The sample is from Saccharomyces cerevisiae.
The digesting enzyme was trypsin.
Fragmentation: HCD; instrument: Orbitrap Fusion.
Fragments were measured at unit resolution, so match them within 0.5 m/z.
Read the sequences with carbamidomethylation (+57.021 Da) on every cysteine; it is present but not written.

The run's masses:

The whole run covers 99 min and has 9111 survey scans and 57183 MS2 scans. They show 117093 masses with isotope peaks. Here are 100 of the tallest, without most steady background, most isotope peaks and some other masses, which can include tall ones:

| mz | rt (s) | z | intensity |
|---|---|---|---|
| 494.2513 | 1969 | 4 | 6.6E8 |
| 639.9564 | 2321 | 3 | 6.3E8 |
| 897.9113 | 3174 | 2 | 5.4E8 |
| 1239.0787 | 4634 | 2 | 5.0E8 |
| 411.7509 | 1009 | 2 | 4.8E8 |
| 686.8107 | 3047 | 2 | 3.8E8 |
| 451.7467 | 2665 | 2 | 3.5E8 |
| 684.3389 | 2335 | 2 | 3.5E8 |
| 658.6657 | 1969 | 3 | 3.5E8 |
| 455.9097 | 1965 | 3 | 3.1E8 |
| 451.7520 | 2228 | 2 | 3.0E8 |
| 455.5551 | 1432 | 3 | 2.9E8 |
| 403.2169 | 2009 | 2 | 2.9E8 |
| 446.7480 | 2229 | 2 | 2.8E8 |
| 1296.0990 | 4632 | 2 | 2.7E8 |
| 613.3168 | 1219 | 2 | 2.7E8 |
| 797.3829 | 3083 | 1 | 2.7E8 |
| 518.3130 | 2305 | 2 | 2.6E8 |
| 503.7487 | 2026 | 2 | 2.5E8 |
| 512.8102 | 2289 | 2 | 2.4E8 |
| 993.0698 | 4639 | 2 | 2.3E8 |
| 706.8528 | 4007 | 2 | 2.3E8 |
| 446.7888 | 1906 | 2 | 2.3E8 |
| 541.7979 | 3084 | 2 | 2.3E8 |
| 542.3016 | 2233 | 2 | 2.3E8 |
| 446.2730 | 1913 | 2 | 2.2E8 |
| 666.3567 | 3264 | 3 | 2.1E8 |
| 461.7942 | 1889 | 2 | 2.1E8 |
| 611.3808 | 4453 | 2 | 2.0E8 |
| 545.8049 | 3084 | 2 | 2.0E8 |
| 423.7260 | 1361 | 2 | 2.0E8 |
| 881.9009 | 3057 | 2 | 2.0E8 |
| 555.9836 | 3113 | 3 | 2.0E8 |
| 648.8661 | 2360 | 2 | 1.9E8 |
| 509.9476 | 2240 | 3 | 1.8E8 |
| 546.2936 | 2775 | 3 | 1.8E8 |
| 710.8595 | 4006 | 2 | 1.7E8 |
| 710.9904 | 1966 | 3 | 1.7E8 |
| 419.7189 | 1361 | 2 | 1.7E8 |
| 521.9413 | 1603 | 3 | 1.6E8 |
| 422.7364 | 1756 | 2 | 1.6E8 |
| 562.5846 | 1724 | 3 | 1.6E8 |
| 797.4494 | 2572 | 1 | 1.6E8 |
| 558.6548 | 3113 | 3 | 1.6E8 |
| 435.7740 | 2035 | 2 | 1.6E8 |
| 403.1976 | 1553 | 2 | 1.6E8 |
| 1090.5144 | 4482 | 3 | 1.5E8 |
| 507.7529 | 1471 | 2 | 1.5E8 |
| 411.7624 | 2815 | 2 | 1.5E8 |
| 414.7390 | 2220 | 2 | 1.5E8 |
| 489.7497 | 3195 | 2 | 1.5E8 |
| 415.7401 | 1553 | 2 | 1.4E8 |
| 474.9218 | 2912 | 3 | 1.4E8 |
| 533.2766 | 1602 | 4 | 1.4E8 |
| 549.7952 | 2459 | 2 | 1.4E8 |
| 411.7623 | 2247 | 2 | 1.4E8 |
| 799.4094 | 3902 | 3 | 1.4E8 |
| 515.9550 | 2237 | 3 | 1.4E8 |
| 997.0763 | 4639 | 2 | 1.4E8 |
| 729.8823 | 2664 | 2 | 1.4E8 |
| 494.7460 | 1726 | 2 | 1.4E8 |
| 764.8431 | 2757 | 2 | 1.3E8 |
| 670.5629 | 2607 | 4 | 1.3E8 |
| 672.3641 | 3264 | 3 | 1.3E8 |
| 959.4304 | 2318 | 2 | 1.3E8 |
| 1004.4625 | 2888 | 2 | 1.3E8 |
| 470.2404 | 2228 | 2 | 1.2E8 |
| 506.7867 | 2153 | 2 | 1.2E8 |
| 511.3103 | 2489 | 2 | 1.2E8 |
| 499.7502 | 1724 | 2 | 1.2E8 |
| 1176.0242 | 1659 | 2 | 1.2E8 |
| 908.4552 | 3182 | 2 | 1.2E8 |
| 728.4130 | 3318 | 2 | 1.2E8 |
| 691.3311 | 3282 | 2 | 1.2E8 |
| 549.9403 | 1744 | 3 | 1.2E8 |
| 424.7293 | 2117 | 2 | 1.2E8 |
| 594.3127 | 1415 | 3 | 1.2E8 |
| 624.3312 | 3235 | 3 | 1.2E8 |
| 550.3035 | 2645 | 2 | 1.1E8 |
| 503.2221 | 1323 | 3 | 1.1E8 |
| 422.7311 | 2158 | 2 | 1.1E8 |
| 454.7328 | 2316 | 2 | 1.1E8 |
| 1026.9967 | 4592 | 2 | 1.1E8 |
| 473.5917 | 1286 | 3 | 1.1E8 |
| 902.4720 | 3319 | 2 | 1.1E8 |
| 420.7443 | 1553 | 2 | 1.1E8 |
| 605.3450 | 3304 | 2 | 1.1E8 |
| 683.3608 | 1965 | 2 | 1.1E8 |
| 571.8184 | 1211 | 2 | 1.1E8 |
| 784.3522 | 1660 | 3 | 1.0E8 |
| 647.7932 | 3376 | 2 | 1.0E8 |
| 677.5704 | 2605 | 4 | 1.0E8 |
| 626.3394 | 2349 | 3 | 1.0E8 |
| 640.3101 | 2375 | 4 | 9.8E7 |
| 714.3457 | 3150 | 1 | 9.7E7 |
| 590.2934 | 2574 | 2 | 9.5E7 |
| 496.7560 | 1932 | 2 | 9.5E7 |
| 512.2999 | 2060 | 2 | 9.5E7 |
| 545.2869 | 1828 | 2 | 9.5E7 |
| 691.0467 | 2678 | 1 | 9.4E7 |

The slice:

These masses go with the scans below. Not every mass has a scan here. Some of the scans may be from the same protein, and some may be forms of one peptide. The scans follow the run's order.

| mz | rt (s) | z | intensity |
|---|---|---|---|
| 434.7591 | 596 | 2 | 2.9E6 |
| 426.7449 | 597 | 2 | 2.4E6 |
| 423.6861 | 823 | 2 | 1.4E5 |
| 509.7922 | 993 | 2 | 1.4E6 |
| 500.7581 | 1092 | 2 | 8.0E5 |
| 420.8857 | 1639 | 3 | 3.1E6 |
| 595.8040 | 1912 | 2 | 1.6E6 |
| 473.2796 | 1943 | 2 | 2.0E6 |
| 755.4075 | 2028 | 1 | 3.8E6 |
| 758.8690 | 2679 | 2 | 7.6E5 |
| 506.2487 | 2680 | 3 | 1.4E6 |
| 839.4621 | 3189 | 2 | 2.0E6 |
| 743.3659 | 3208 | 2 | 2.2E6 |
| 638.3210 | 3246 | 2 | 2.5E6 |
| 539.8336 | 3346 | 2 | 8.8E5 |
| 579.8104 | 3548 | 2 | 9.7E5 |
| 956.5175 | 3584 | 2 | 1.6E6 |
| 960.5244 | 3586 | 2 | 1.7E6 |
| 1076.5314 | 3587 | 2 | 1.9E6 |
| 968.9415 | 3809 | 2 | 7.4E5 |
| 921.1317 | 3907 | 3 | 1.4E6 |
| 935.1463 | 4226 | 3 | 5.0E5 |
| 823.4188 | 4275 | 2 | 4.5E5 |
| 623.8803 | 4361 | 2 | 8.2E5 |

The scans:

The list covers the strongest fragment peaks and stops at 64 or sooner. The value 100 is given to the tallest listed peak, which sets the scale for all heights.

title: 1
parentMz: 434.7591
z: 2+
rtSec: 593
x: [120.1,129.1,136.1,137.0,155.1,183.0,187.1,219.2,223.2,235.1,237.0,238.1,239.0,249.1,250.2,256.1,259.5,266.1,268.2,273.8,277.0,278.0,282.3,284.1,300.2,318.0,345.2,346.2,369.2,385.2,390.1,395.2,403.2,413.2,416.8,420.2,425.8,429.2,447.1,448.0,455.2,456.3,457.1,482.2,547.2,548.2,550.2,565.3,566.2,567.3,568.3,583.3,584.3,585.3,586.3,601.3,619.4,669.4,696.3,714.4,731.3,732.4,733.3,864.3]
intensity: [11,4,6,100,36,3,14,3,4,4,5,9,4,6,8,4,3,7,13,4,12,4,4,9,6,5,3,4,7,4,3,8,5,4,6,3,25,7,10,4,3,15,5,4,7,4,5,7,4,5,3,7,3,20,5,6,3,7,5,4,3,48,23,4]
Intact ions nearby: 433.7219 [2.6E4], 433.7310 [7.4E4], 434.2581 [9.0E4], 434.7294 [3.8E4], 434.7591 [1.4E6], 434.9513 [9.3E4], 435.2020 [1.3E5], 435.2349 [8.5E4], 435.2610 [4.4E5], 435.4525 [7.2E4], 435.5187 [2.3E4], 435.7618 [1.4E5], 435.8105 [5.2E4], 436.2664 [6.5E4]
Putative peptide: K(+8)FESTLK(+8)
Chance of being right: 99%
Protein: Polyol phosphate phosphatase PYP1 (PYP1, P53981)
Ion assignments: 120.1 [F immonium], 137.0 [y1-H2O], 155.1 [y1], 250.2 [y2-H2O], 256.1 [a2], 266.1 [b2-H2O], 268.2 [y2], 284.1 [b2], 369.2 [y3], 385.2 [a3], 395.2 [b3-H2O], 413.2 [b3], 425.8 [prec-H2O(2+)], 456.3 [y4], 457.1 [y4 iso1], 482.2 [b4-H2O], 567.3 [y5-H2O], 583.3 [b5-H2O], 585.3 [y5], 586.3 [y5 iso1], 601.3 [b5], 696.3 [b6-H2O], 732.4 [y6], 733.3 [y6 iso1]

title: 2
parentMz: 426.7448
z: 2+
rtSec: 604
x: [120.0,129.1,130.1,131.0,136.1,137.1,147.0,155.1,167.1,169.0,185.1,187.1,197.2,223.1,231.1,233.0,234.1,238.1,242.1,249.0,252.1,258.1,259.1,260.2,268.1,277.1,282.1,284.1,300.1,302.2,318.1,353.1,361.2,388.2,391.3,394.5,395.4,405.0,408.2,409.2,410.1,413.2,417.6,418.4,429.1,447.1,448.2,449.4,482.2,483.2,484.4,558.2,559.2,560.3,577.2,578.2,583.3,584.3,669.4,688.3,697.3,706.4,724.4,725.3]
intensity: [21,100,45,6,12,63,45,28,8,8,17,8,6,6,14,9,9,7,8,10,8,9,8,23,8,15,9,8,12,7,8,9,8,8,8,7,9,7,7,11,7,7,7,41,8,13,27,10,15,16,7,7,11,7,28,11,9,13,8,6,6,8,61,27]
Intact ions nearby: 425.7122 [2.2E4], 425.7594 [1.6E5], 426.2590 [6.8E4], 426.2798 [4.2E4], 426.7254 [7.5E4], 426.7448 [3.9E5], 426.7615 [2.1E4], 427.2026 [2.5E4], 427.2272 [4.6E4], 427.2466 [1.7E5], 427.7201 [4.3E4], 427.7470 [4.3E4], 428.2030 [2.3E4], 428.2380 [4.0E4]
Putative peptide: KFESTLK
Chance of being right: 99%
Protein: Polyol phosphate phosphatase PYP1 (PYP1, P53981)
Ion assignments: 120.0 [F immonium], 129.1 [y1-H2O], 147.0 [y1], 242.1 [y2-H2O], 258.1 [b2-H2O], 260.2 [y2], 361.2 [y3], 388.2 [b3-NH3], 448.2 [y4], 449.4 [y4 iso1], 559.2 [y5-H2O], 577.2 [y5], 578.2 [y5 iso1], 688.3 [b6-H2O], 724.4 [y6], 725.3 [y6 iso1]

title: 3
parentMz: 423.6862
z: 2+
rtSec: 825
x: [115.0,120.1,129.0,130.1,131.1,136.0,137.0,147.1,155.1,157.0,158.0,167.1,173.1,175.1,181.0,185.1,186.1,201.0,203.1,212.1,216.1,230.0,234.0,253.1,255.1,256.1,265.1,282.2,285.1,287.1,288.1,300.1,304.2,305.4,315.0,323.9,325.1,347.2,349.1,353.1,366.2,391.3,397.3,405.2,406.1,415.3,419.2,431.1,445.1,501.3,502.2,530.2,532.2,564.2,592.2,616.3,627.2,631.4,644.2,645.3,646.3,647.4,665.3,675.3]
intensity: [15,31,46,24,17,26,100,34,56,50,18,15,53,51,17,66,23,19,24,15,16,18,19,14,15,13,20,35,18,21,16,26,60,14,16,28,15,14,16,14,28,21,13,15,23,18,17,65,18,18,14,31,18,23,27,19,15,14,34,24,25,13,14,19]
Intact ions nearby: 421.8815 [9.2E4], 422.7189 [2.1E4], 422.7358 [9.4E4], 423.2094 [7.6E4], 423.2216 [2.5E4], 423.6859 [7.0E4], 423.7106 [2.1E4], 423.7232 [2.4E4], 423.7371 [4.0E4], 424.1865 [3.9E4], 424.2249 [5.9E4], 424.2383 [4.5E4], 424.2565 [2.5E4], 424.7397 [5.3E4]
Putative peptide: SDNVMDR(+10)
Chance of being right: 99%
Protein: Isoleucine--tRNA ligase, cytoplasmic (ILS1, P09436)
Ion assignments: 167.1 [y1-H2O], 175.1 [a2], 185.1 [y1], 203.1 [b2], 300.1 [y2 or b3-NH3], 431.1 [y3], 530.2 [y4], 644.2 [y5]

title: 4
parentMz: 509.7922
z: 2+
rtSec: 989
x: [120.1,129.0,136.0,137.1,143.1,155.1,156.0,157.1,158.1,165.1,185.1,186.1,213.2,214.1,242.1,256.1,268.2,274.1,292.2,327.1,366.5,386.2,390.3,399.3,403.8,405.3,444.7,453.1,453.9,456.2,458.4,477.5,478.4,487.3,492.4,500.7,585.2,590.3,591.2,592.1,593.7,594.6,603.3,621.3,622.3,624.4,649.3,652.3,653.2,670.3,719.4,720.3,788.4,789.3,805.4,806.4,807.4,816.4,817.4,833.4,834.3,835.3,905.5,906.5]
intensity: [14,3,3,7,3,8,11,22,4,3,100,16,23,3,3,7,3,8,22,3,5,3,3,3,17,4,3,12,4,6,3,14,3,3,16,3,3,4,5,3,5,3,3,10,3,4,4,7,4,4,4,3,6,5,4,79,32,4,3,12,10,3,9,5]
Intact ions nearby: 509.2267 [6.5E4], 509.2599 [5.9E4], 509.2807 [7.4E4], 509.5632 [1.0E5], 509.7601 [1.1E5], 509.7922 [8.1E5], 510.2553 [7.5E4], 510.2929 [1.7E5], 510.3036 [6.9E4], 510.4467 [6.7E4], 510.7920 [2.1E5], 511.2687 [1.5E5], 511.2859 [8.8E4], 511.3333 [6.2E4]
Putative peptide: LVGQESIHK(+8)
Chance of being right: 99%
Protein: Polyol phosphate phosphatase PYP1 (PYP1, P53981)
Ion assignments: 137.1 [y1-H2O], 155.1 [y1], 185.1 [a2], 213.2 [b2], 242.1 [a3], 274.1 [y2-H2O], 292.2 [y2], 403.8 [y7(2+)], 405.3 [y3], 453.1 [y8(2+)], 492.4 [y4], 603.3 [y5-H2O], 621.3 [y5], 622.3 [y5 iso1], 788.4 [y7-H2O], 806.4 [y7], 807.4 [y7 iso1], 905.5 [y8], 906.5 [y8 iso1]

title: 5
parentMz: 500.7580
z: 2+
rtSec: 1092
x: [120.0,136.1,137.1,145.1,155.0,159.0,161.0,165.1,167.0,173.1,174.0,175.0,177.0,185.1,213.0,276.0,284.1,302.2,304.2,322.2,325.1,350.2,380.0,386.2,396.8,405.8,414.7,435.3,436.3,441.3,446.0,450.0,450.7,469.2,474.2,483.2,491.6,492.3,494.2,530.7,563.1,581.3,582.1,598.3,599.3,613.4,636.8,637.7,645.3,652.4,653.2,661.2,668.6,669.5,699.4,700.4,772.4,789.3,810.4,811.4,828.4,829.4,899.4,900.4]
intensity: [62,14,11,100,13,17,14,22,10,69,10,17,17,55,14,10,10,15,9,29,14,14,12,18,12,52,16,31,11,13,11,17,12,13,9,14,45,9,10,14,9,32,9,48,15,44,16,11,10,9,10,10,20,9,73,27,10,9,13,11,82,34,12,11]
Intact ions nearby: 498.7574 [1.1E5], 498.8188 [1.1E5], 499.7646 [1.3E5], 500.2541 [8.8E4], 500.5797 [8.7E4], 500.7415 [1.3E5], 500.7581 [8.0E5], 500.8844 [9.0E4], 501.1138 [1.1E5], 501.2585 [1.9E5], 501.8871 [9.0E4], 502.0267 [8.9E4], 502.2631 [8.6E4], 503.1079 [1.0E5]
Putative peptide: TAETYLHR(+10)
Chance of being right: 99%
Protein: ATP-dependent RNA helicase DHH1 (DHH1, P39517)
Ion assignments: 136.1 [Y immonium], 145.1 [a2], 155.0 [b2-H2O], 173.1 [b2], 185.1 [y1], 284.1 [b3-H2O], 302.2 [b3], 322.2 [y2], 350.2 [y5(2+)], 414.7 [y6(2+)], 435.3 [y3], 436.3 [y3 iso1], 491.6 [prec-H2O(2+)], 581.3 [y4-NH3], 598.3 [y4], 599.3 [y4 iso1], 661.2 [b6-H2O], 699.4 [y5], 700.4 [y5 iso1], 810.4 [y6-H2O], 828.4 [y6], 829.4 [y6 iso1], 899.4 [y7]

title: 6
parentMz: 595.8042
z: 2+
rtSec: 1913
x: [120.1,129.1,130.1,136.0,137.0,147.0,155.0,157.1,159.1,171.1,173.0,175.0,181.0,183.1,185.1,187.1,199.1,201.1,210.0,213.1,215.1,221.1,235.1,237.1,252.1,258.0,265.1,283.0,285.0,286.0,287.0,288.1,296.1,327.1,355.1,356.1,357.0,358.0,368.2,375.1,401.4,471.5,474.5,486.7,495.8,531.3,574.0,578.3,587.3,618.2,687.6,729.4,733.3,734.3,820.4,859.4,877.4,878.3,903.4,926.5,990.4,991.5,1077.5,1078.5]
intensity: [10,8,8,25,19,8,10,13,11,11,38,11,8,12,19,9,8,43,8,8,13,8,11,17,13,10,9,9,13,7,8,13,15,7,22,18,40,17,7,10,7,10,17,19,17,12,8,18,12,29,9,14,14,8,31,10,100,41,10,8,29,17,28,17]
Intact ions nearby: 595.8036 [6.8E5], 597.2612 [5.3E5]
Putative peptide: ISIGSDSGVAER
Chance of being right: 99%
Protein: Protein TOS4 (TOS4, Q06266)
Ion assignments: 157.1 [y1-H2O], 173.0 [a2], 175.0 [y1], 183.1 [b2-H2O], 201.1 [b2], 296.1 [b3-H2O], 375.1 [y3], 495.8 [y10(2+)], 531.3 [y5], 618.2 [y6], 733.3 [y7], 734.3 [y7 iso1], 820.4 [y8], 859.4 [y9-H2O or a10], 877.4 [y9], 878.3 [y9 iso1], 990.4 [y10], 991.5 [y10 iso1], 1077.5 [y11], 1078.5 [y11 iso1]

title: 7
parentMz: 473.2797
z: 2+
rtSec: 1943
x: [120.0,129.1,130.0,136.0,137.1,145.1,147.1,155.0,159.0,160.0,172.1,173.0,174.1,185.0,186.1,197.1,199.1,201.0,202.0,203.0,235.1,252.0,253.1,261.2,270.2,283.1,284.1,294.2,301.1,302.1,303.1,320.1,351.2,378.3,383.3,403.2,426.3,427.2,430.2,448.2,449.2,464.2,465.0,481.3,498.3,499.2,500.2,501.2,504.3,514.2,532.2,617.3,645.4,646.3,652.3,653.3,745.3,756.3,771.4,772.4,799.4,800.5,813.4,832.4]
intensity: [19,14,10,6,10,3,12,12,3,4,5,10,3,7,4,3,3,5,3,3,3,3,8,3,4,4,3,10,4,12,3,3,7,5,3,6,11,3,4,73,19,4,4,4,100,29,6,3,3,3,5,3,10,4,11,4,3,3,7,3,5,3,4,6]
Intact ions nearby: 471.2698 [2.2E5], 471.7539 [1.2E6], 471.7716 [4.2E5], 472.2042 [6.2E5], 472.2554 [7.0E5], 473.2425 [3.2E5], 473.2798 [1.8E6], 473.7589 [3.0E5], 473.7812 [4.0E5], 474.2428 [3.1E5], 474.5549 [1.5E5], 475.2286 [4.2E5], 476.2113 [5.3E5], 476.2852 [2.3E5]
Putative peptide: IRLDPGFK
Chance of being right: 99%
Protein: Polyol phosphate phosphatase PYP1 (PYP1, P53981)
Ion assignments: 120.0 [F immonium], 129.1 [y1-H2O], 147.1 [y1], 253.1 [b2-NH3], 270.2 [b2], 294.2 [y2], 351.2 [y3], 383.3 [b3], 430.2 [y4-H2O], 448.2 [y4], 449.2 [y4 iso1], 481.3 [b4-NH3], 498.3 [b4], 499.2 [b4 iso1], 652.3 [b6], 653.3 [b6 iso1], 771.4 [a7], 799.4 [b7], 800.5 [b7 iso1], 832.4 [y7]

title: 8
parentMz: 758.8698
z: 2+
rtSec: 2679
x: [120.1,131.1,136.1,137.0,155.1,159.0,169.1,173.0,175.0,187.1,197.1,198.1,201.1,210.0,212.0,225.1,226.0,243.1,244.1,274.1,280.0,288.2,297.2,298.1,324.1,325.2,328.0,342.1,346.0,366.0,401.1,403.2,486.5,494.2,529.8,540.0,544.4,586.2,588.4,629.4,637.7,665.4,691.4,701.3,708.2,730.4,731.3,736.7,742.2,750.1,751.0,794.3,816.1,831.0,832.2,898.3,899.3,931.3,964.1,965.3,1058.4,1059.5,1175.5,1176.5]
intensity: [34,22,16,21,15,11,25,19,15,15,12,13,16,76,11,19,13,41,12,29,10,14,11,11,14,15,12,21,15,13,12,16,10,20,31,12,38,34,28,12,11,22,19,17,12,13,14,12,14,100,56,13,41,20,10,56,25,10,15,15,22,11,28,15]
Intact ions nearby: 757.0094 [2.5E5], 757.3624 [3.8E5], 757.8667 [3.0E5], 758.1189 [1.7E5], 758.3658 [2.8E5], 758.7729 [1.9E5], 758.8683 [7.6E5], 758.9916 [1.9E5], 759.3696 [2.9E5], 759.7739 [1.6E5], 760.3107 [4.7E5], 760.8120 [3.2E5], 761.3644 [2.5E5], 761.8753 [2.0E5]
Putative peptide: QNVPFHEFDTFK(+8)
Chance of being right: 99%
Protein: Polyol phosphate phosphatase PYP1 (PYP1, P53981)
Ion assignments: 120.1 [F immonium], 137.0 [y1-H2O], 155.1 [y1], 225.1 [b2-H2O], 243.1 [b2], 324.1 [b3-H2O], 325.2 [b3-NH3], 342.1 [b3], 403.2 [y3], 586.2 [b5], 588.4 [y9(2+)], 665.4 [y5], 750.1 [prec-H2O(2+)], 794.3 [y6], 931.3 [y7], 1175.5 [y9], 1176.5 [y9 iso1]

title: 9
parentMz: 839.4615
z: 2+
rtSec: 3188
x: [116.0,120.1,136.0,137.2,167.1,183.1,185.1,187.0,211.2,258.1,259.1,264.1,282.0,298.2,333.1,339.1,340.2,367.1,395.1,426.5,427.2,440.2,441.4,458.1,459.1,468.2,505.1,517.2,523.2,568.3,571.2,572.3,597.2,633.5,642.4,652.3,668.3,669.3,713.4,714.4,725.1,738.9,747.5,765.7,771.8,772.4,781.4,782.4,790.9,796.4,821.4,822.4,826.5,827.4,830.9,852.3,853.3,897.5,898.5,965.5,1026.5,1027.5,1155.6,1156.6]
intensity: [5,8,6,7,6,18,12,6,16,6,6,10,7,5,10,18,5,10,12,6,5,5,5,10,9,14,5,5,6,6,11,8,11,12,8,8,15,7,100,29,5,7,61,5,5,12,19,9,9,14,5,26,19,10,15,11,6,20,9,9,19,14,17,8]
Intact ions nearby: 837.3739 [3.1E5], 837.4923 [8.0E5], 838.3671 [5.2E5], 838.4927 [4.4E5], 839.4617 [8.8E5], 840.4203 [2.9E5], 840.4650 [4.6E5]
Putative peptide: PSPIQEEAIPVAITGR
Chance of being right: 99%
Protein: ATP-dependent RNA helicase DHH1 (DHH1, P39517)
Ion assignments: 167.1 [b2-H2O], 185.1 [b2], 264.1 [b3-H2O], 282.0 [b3], 333.1 [y3], 367.1 [a4], 395.1 [b4], 505.1 [b5-H2O], 517.2 [y5], 523.2 [b5], 642.4 [y12(2+)], 652.3 [b6], 713.4 [y7], 714.4 [y7 iso1], 747.5 [y14(2+)], 781.4 [b7], 782.4 [b7 iso1], 790.9 [y15(2+)], 826.5 [y8], 827.4 [y8 iso1], 852.3 [b8], 853.3 [b8 iso1], 897.5 [y9], 898.5 [y9 iso1], 965.5 [b9], 1026.5 [y10], 1027.5 [y10 iso1], 1155.6 [y11], 1156.6 [y11 iso1]

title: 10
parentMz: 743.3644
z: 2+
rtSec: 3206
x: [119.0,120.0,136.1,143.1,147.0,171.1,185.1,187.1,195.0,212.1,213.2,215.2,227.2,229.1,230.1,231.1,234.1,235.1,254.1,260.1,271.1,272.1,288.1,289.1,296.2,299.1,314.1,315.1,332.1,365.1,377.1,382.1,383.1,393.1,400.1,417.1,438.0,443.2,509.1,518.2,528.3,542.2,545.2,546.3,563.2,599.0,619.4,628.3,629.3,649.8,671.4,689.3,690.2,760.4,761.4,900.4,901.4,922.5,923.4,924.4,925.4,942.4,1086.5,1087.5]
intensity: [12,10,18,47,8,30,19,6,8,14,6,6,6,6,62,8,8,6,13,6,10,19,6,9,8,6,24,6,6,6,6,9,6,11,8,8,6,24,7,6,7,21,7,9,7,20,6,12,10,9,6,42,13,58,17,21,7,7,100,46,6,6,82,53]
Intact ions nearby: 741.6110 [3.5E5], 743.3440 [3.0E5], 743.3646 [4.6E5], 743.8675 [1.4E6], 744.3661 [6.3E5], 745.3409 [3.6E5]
Putative peptide: GITQYYAFVEER(+10)
Chance of being right: 99%
Protein: ATP-dependent RNA helicase DHH1 (DHH1, P39517)
Ion assignments: 120.0 [F immonium], 136.1 [Y immonium], 143.1 [a2], 171.1 [b2], 185.1 [y1], 254.1 [b3-H2O], 272.1 [b3], 296.2 [y2-H2O], 314.1 [y2], 382.1 [b4-H2O], 400.1 [b4], 443.2 [y3], 542.2 [y4], 545.2 [b5-H2O], 546.3 [b5-NH3], 563.2 [b5], 599.0 [y9-H2O(2+)], 671.4 [y5-H2O], 689.3 [y5], 690.2 [y5 iso1], 760.4 [y6], 761.4 [y6 iso1], 923.4 [y7], 924.4 [y7 iso1], 1086.5 [y8], 1087.5 [y8 iso1]

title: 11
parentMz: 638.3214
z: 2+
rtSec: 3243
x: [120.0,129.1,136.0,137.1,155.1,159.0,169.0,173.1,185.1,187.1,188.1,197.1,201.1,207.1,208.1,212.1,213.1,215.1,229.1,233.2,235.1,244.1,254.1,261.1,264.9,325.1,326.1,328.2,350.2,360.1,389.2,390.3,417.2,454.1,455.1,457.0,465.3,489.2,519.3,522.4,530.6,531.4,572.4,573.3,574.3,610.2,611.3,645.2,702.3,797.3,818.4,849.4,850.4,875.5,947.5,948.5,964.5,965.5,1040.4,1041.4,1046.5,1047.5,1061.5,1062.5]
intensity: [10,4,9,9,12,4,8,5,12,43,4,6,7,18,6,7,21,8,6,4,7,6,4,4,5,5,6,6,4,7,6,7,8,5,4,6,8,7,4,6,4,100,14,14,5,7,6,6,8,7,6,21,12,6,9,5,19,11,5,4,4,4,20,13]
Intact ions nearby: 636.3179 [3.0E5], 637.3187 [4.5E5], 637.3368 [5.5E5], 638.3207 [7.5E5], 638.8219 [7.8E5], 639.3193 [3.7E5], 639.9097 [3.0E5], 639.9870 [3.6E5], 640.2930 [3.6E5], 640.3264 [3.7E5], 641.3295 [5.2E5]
Putative peptide: DVPDFEGVYVK(+8)
Chance of being right: 99%
Protein: Isoleucine--tRNA ligase, cytoplasmic (ILS1, P09436)
Ion assignments: 120.0 [F immonium], 136.0 [Y immonium], 155.1 [y1], 187.1 [a2], 197.1 [b2-H2O], 215.1 [b2], 254.1 [y2], 417.2 [y3], 531.4 [y9(2+)], 573.3 [y5], 702.3 [y6], 849.4 [y7], 850.4 [y7 iso1], 947.5 [y8-NH3], 948.5 [y8-NH3 iso1], 964.5 [y8], 965.5 [y8 iso1], 1061.5 [y9], 1062.5 [y9 iso1]

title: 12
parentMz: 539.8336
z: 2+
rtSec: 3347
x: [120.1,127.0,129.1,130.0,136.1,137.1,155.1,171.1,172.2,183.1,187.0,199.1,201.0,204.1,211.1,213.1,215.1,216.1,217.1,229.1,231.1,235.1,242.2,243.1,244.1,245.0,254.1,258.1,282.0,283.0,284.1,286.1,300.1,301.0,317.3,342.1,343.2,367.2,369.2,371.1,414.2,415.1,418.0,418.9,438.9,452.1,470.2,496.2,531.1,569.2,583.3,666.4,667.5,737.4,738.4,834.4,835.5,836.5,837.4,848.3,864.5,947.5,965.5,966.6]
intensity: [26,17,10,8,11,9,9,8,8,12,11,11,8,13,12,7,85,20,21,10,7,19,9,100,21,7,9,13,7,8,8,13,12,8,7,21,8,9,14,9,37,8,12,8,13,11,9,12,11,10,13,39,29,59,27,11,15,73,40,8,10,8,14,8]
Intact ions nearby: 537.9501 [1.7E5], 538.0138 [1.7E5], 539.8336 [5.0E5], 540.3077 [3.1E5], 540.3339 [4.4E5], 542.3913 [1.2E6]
Putative peptide: LEVAGIELVK(+8)
Chance of being right: 99%
Protein: Isoleucine--tRNA ligase, cytoplasmic (ILS1, P09436)
Ion assignments: 155.1 [y1], 215.1 [a2], 243.1 [b2], 254.1 [y2], 342.1 [b3], 367.2 [y3], 369.2 [y7(2+)], 470.2 [b5], 496.2 [y4], 531.1 [prec-H2O(2+)], 583.3 [b6], 666.4 [y6], 737.4 [y7], 738.4 [y7 iso1], 836.5 [y8], 837.4 [y8 iso1], 947.5 [y9-H2O], 965.5 [y9], 966.6 [y9 iso1]

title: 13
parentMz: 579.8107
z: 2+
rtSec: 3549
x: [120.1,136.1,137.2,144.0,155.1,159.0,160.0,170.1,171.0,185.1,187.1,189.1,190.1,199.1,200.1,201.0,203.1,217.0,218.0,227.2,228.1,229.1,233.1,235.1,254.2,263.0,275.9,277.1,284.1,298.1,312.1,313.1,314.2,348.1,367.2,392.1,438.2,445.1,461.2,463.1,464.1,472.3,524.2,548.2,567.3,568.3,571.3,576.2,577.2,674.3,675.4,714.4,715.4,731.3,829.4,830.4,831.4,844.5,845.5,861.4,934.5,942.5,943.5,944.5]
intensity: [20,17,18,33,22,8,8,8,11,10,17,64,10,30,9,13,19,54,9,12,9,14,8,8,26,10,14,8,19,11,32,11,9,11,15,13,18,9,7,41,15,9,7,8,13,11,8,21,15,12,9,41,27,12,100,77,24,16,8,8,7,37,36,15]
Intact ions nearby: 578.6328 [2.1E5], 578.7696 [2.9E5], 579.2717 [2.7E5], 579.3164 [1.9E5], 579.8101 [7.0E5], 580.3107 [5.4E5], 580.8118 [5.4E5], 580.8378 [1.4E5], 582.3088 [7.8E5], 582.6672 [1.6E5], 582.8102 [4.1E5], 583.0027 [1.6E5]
Putative peptide: DTIDFEAIVK(+8)
Chance of being right: 99%
Protein: Isoleucine--tRNA ligase, cytoplasmic (ILS1, P09436)
Ion assignments: 120.1 [F immonium], 137.2 [y1-H2O], 155.1 [y1], 189.1 [a2], 199.1 [b2-H2O], 217.0 [b2], 254.2 [y2], 284.1 [y5(2+)], 312.1 [b3-H2O], 367.2 [y3], 438.2 [y4], 445.1 [b4], 567.3 [y5], 714.4 [y6], 829.4 [y7], 942.5 [y8]

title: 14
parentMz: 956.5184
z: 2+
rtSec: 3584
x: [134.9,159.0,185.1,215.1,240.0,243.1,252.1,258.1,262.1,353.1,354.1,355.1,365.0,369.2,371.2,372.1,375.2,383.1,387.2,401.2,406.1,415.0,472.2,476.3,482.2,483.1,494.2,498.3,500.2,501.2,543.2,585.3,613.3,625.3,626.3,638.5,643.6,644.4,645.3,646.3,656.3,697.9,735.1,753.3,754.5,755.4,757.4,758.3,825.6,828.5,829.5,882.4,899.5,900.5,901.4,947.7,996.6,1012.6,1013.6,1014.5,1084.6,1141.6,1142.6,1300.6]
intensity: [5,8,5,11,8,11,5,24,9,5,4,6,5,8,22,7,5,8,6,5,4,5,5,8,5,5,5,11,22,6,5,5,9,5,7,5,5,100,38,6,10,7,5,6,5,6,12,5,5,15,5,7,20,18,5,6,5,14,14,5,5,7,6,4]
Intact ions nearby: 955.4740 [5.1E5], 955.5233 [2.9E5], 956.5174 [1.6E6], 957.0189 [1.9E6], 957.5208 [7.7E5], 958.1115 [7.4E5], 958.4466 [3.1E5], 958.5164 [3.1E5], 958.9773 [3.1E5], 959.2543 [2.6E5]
Putative peptide: IEQELGTEIAAIPATIDK
Chance of being right: 99%
Protein: ATP-dependent RNA helicase DHH1 (DHH1, P39517)
Ion assignments: 215.1 [a2], 243.1 [b2], 262.1 [y2], 353.1 [b3-H2O], 371.2 [b3], 372.1 [b3 iso1], 375.2 [y3], 472.2 [a4], 476.3 [y4], 482.2 [b4-H2O], 500.2 [b4], 501.2 [b4 iso1], 585.3 [a5], 613.3 [b5], 626.3 [y6-H2O], 644.4 [y6], 645.3 [y6 iso1], 753.3 [b7-H2O], 757.4 [y7], 758.3 [y7 iso1], 828.5 [y8], 829.5 [y8 iso1], 899.5 [y9], 947.7 [prec-H2O(2+)], 996.6 [b9-NH3], 1012.6 [y10], 1013.6 [b9], 1014.5 [b9 iso1], 1084.6 [b10], 1141.6 [y11]

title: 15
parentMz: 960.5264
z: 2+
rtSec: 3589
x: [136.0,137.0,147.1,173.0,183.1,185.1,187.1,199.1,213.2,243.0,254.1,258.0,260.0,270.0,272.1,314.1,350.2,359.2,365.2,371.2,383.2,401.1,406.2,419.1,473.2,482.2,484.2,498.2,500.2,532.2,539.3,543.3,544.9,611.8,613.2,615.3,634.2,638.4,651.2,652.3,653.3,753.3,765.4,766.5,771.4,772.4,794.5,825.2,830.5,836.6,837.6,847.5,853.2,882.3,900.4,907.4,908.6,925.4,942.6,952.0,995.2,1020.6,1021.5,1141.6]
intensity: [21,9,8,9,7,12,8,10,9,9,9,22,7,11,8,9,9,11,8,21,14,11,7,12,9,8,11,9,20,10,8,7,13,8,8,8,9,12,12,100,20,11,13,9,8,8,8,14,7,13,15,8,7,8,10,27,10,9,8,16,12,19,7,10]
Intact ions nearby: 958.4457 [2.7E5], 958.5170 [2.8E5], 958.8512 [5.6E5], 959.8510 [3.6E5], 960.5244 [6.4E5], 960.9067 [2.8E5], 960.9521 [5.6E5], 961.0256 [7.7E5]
Relative to scan 14, this peptide measures about 8.02 Da heavier. The peaks in common include scan 14's b2, b3, b4 and b5. Shifted by that mass: scan 14's y2 to 270.0, y3 to 383.2, y4 to 484.2, y6 to 652.3, y7 to 765.4.
Putative peptide: IEQELGTEIAAIPATIDK(+8)
Chance of being right: 99%
Protein: ATP-dependent RNA helicase DHH1 (DHH1, P39517)
Ion assignments: 243.0 [b2], 270.0 [y2], 365.2 [y3-H2O], 371.2 [b3], 383.2 [y3], 482.2 [b4-H2O], 484.2 [y4], 500.2 [b4], 613.2 [b5], 652.3 [y6], 753.3 [b7-H2O], 765.4 [y7], 771.4 [b7], 830.5 [y16-H2O(2+)], 836.6 [y8], 882.3 [b8-H2O], 900.4 [b8], 907.4 [y9], 908.6 [y9 iso1], 1020.6 [y10], 1021.5 [y10 iso1]

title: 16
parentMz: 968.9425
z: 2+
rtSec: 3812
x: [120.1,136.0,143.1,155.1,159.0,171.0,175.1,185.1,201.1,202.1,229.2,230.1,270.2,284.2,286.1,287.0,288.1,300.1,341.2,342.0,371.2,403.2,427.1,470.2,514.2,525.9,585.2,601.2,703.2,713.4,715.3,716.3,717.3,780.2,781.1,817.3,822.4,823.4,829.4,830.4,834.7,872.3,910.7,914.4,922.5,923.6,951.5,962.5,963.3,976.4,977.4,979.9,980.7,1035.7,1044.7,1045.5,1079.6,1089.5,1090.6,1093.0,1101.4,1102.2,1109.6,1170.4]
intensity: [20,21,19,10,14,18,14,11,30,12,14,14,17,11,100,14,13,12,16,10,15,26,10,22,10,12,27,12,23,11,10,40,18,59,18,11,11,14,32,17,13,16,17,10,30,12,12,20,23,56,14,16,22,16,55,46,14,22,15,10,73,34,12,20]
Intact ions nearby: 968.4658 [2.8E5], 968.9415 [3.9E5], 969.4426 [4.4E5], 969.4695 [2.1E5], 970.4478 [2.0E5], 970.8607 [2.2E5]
Putative peptide: VADLSDCSLFIMDEADK(+8)
Chance of being right: 99%
Protein: ATP-dependent RNA helicase DHH1 (DHH1, P39517)
Ion assignments: 120.1 [F immonium], 143.1 [a2], 155.1 [y1], 171.0 [b2], 270.2 [y2], 286.1 [b3], 341.2 [y3], 371.2 [a4], 470.2 [y4], 585.2 [y5], 601.2 [b6], 716.3 [y6], 717.3 [y6 iso1], 829.4 [y7], 830.4 [y7 iso1], 976.4 [y8], 977.4 [y8 iso1], 1089.5 [y9], 1090.6 [y9 iso1]

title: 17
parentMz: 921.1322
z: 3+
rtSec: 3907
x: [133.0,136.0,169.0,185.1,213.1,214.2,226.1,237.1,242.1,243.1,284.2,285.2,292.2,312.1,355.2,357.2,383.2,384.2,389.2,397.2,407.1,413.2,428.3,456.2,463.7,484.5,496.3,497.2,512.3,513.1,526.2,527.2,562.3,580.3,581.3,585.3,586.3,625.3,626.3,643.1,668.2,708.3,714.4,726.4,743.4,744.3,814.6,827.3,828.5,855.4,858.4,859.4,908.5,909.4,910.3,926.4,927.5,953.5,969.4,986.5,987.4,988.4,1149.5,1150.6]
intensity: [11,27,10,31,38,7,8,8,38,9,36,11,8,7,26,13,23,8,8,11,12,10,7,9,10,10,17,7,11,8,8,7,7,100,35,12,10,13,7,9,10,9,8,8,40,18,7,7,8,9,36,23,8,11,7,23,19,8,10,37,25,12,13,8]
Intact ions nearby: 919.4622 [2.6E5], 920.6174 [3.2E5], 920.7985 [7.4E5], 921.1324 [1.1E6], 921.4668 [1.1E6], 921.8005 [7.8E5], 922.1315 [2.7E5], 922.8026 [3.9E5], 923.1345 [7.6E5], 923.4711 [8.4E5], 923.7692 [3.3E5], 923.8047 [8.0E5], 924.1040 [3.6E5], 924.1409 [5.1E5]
Putative peptide: none found

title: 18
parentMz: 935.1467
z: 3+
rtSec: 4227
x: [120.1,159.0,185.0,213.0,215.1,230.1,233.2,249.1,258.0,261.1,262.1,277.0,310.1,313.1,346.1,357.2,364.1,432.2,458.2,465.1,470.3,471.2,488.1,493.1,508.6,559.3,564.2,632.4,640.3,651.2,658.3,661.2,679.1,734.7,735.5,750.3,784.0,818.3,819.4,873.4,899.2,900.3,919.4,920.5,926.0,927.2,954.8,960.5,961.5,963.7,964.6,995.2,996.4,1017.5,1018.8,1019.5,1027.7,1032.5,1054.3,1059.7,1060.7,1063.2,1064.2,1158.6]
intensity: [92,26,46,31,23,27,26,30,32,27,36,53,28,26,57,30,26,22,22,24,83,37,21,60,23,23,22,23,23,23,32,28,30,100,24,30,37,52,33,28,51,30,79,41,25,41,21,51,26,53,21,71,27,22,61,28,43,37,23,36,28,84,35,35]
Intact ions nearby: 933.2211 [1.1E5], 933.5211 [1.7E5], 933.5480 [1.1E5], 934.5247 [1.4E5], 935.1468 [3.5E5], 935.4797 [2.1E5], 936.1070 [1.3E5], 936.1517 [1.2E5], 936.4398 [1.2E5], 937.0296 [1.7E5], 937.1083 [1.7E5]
Putative peptide: DTFEWAQEN(deam)DVPVIVVSSGMKPIIK
Chance of being right: 95%
Protein: Polyol phosphate phosphatase PYP1 (PYP1, P53981)
Ion assignments: 120.1 [F immonium], 159.0 [W immonium], 346.1 [b3-H2O], 364.1 [b3], 465.1 [a4], 470.3 [y4], 493.1 [b4], 651.2 [a5], 661.2 [b5-H2O], 679.1 [b5], 734.7 [y14(2+)], 750.3 [b6], 784.0 [y15(2+)], 873.4 [y8], 899.2 [y17(2+)], 960.5 [y9], 961.5 [y9 iso1], 963.7 [y18(2+)], 1027.7 [y19(2+)], 1059.7 [y10], 1060.7 [y10 iso1], 1063.2 [y20(2+)], 1158.6 [y11]

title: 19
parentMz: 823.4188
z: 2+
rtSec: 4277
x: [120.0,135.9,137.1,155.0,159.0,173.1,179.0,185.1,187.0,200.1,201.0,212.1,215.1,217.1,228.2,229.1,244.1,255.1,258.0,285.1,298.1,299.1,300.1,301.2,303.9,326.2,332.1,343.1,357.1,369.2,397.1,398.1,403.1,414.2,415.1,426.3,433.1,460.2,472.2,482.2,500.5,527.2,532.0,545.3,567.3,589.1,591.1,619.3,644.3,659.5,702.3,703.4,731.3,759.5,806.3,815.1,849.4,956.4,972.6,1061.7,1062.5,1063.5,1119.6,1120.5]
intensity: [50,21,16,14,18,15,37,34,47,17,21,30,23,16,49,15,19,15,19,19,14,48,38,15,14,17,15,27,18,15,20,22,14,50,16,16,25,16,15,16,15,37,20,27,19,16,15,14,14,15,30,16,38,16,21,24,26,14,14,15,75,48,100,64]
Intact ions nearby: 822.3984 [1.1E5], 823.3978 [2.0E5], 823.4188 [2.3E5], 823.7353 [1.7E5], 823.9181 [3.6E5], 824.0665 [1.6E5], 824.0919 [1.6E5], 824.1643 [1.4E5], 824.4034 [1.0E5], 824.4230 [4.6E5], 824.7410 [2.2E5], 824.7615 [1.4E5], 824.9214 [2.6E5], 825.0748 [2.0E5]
Putative peptide: DALNLGPSFADFVSGK(+8)
Chance of being right: 99%
Protein: Lipoyl synthase, mitochondrial (LIP5, P32875)
Ion assignments: 120.0 [F immonium], 155.0 [y1], 159.0 [a2], 187.0 [b2], 212.1 [y2], 299.1 [y3], 397.1 [b4-NH3], 398.1 [y4], 414.2 [b4], 415.1 [b4 iso1], 527.2 [b5], 532.0 [y10(2+)], 545.3 [y5], 567.3 [b6-NH3], 731.3 [y7], 1062.5 [y10], 1063.5 [y10 iso1], 1119.6 [y11], 1120.5 [y11 iso1]

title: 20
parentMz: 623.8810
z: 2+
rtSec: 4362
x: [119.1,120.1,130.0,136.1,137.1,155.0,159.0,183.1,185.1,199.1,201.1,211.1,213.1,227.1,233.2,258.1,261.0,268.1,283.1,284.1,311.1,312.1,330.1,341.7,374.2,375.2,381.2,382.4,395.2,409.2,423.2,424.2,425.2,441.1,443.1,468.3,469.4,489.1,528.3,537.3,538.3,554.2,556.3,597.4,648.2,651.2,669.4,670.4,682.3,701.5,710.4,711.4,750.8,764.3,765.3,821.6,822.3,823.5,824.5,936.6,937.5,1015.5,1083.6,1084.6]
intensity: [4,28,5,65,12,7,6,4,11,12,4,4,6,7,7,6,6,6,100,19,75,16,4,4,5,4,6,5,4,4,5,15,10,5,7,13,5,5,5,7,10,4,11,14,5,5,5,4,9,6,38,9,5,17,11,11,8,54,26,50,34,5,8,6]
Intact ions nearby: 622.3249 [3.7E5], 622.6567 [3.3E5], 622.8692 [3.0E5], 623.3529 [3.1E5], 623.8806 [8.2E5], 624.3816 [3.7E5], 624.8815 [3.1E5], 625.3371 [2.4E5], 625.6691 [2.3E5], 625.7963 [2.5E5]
Putative peptide: YFILLESLIK(+8)
Chance of being right: 99%
Protein: Isoleucine--tRNA ligase, cytoplasmic (ILS1, P09436)
Ion assignments: 120.1 [F immonium], 155.0 [y1], 268.1 [y2], 283.1 [a2], 311.1 [b2], 381.2 [y3], 424.2 [b3], 468.3 [y4], 469.4 [y4 iso1], 537.3 [b4], 597.4 [y5], 710.4 [y6], 711.4 [y6 iso1], 823.5 [y7], 824.5 [y7 iso1], 936.6 [y8], 937.5 [y8 iso1], 1083.6 [y9], 1084.6 [y9 iso1]

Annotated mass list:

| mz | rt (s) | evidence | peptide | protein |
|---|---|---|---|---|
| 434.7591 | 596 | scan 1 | K(+8)FESTLK(+8) | PYP1 |
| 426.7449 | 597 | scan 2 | KFESTLK | PYP1 |
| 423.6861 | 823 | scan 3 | SDNVMDR(+10) | ILS1 |
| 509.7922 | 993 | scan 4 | LVGQESIHK(+8) | PYP1 |
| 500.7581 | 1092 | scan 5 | TAETYLHR(+10) | DHH1 |
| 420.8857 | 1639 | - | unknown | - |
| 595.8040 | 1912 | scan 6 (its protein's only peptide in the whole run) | ISIGSDSGVAER | TOS4 (rests on one peptide) |
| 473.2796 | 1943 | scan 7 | IRLDPGFK | PYP1 |
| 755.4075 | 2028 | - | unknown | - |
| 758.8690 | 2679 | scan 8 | QNVPFHEFDTFK(+8) | PYP1 |
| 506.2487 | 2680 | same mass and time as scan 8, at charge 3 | QNVPFHEFDTFK(+8) | PYP1 |
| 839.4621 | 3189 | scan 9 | PSPIQEEAIPVAITGR | DHH1 |
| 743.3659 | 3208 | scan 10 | GITQYYAFVEER(+10) | DHH1 |
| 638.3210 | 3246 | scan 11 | DVPDFEGVYVK(+8) | ILS1 |
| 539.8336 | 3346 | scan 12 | LEVAGIELVK(+8) | ILS1 |
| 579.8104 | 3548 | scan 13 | DTIDFEAIVK(+8) | ILS1 |
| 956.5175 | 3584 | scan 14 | IEQELGTEIAAIPATIDK | DHH1 |
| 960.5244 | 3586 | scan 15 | IEQELGTEIAAIPATIDK(+8) | DHH1 |
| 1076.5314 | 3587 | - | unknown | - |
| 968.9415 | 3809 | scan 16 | VADLSDCSLFIMDEADK(+8) | DHH1 |
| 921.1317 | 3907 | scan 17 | unknown | - |
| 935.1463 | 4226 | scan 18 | DTFEWAQEN(deam)DVPVIVVSSGMKPIIK | PYP1 |
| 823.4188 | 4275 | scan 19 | DALNLGPSFADFVSGK(+8) | LIP5 |
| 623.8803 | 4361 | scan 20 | YFILLESLIK(+8) | ILS1 |

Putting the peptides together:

- Scans 1, 2, 4, 7, 8 and 18: 5 peptides of Polyol phosphate phosphatase PYP1 (PYP1, P53981). These scans cover residues 74-106, 112-120, 160-166 and 208-219 of its 241 residues.
- Scans 3, 11, 12, 13 and 20: 5 peptides of Isoleucine--tRNA ligase, cytoplasmic (ILS1, P09436). These scans cover residues 254-263, 362-372, 688-694, 935-944 and 1019-1028 of its 1072 residues.
- Scans 5, 9, 10, 14, 15 and 16: 5 peptides of ATP-dependent RNA helicase DHH1 (DHH1, P39517). These scans cover residues 69-84, 183-199, 257-268, 363-370 and 398-415 of its 506 residues.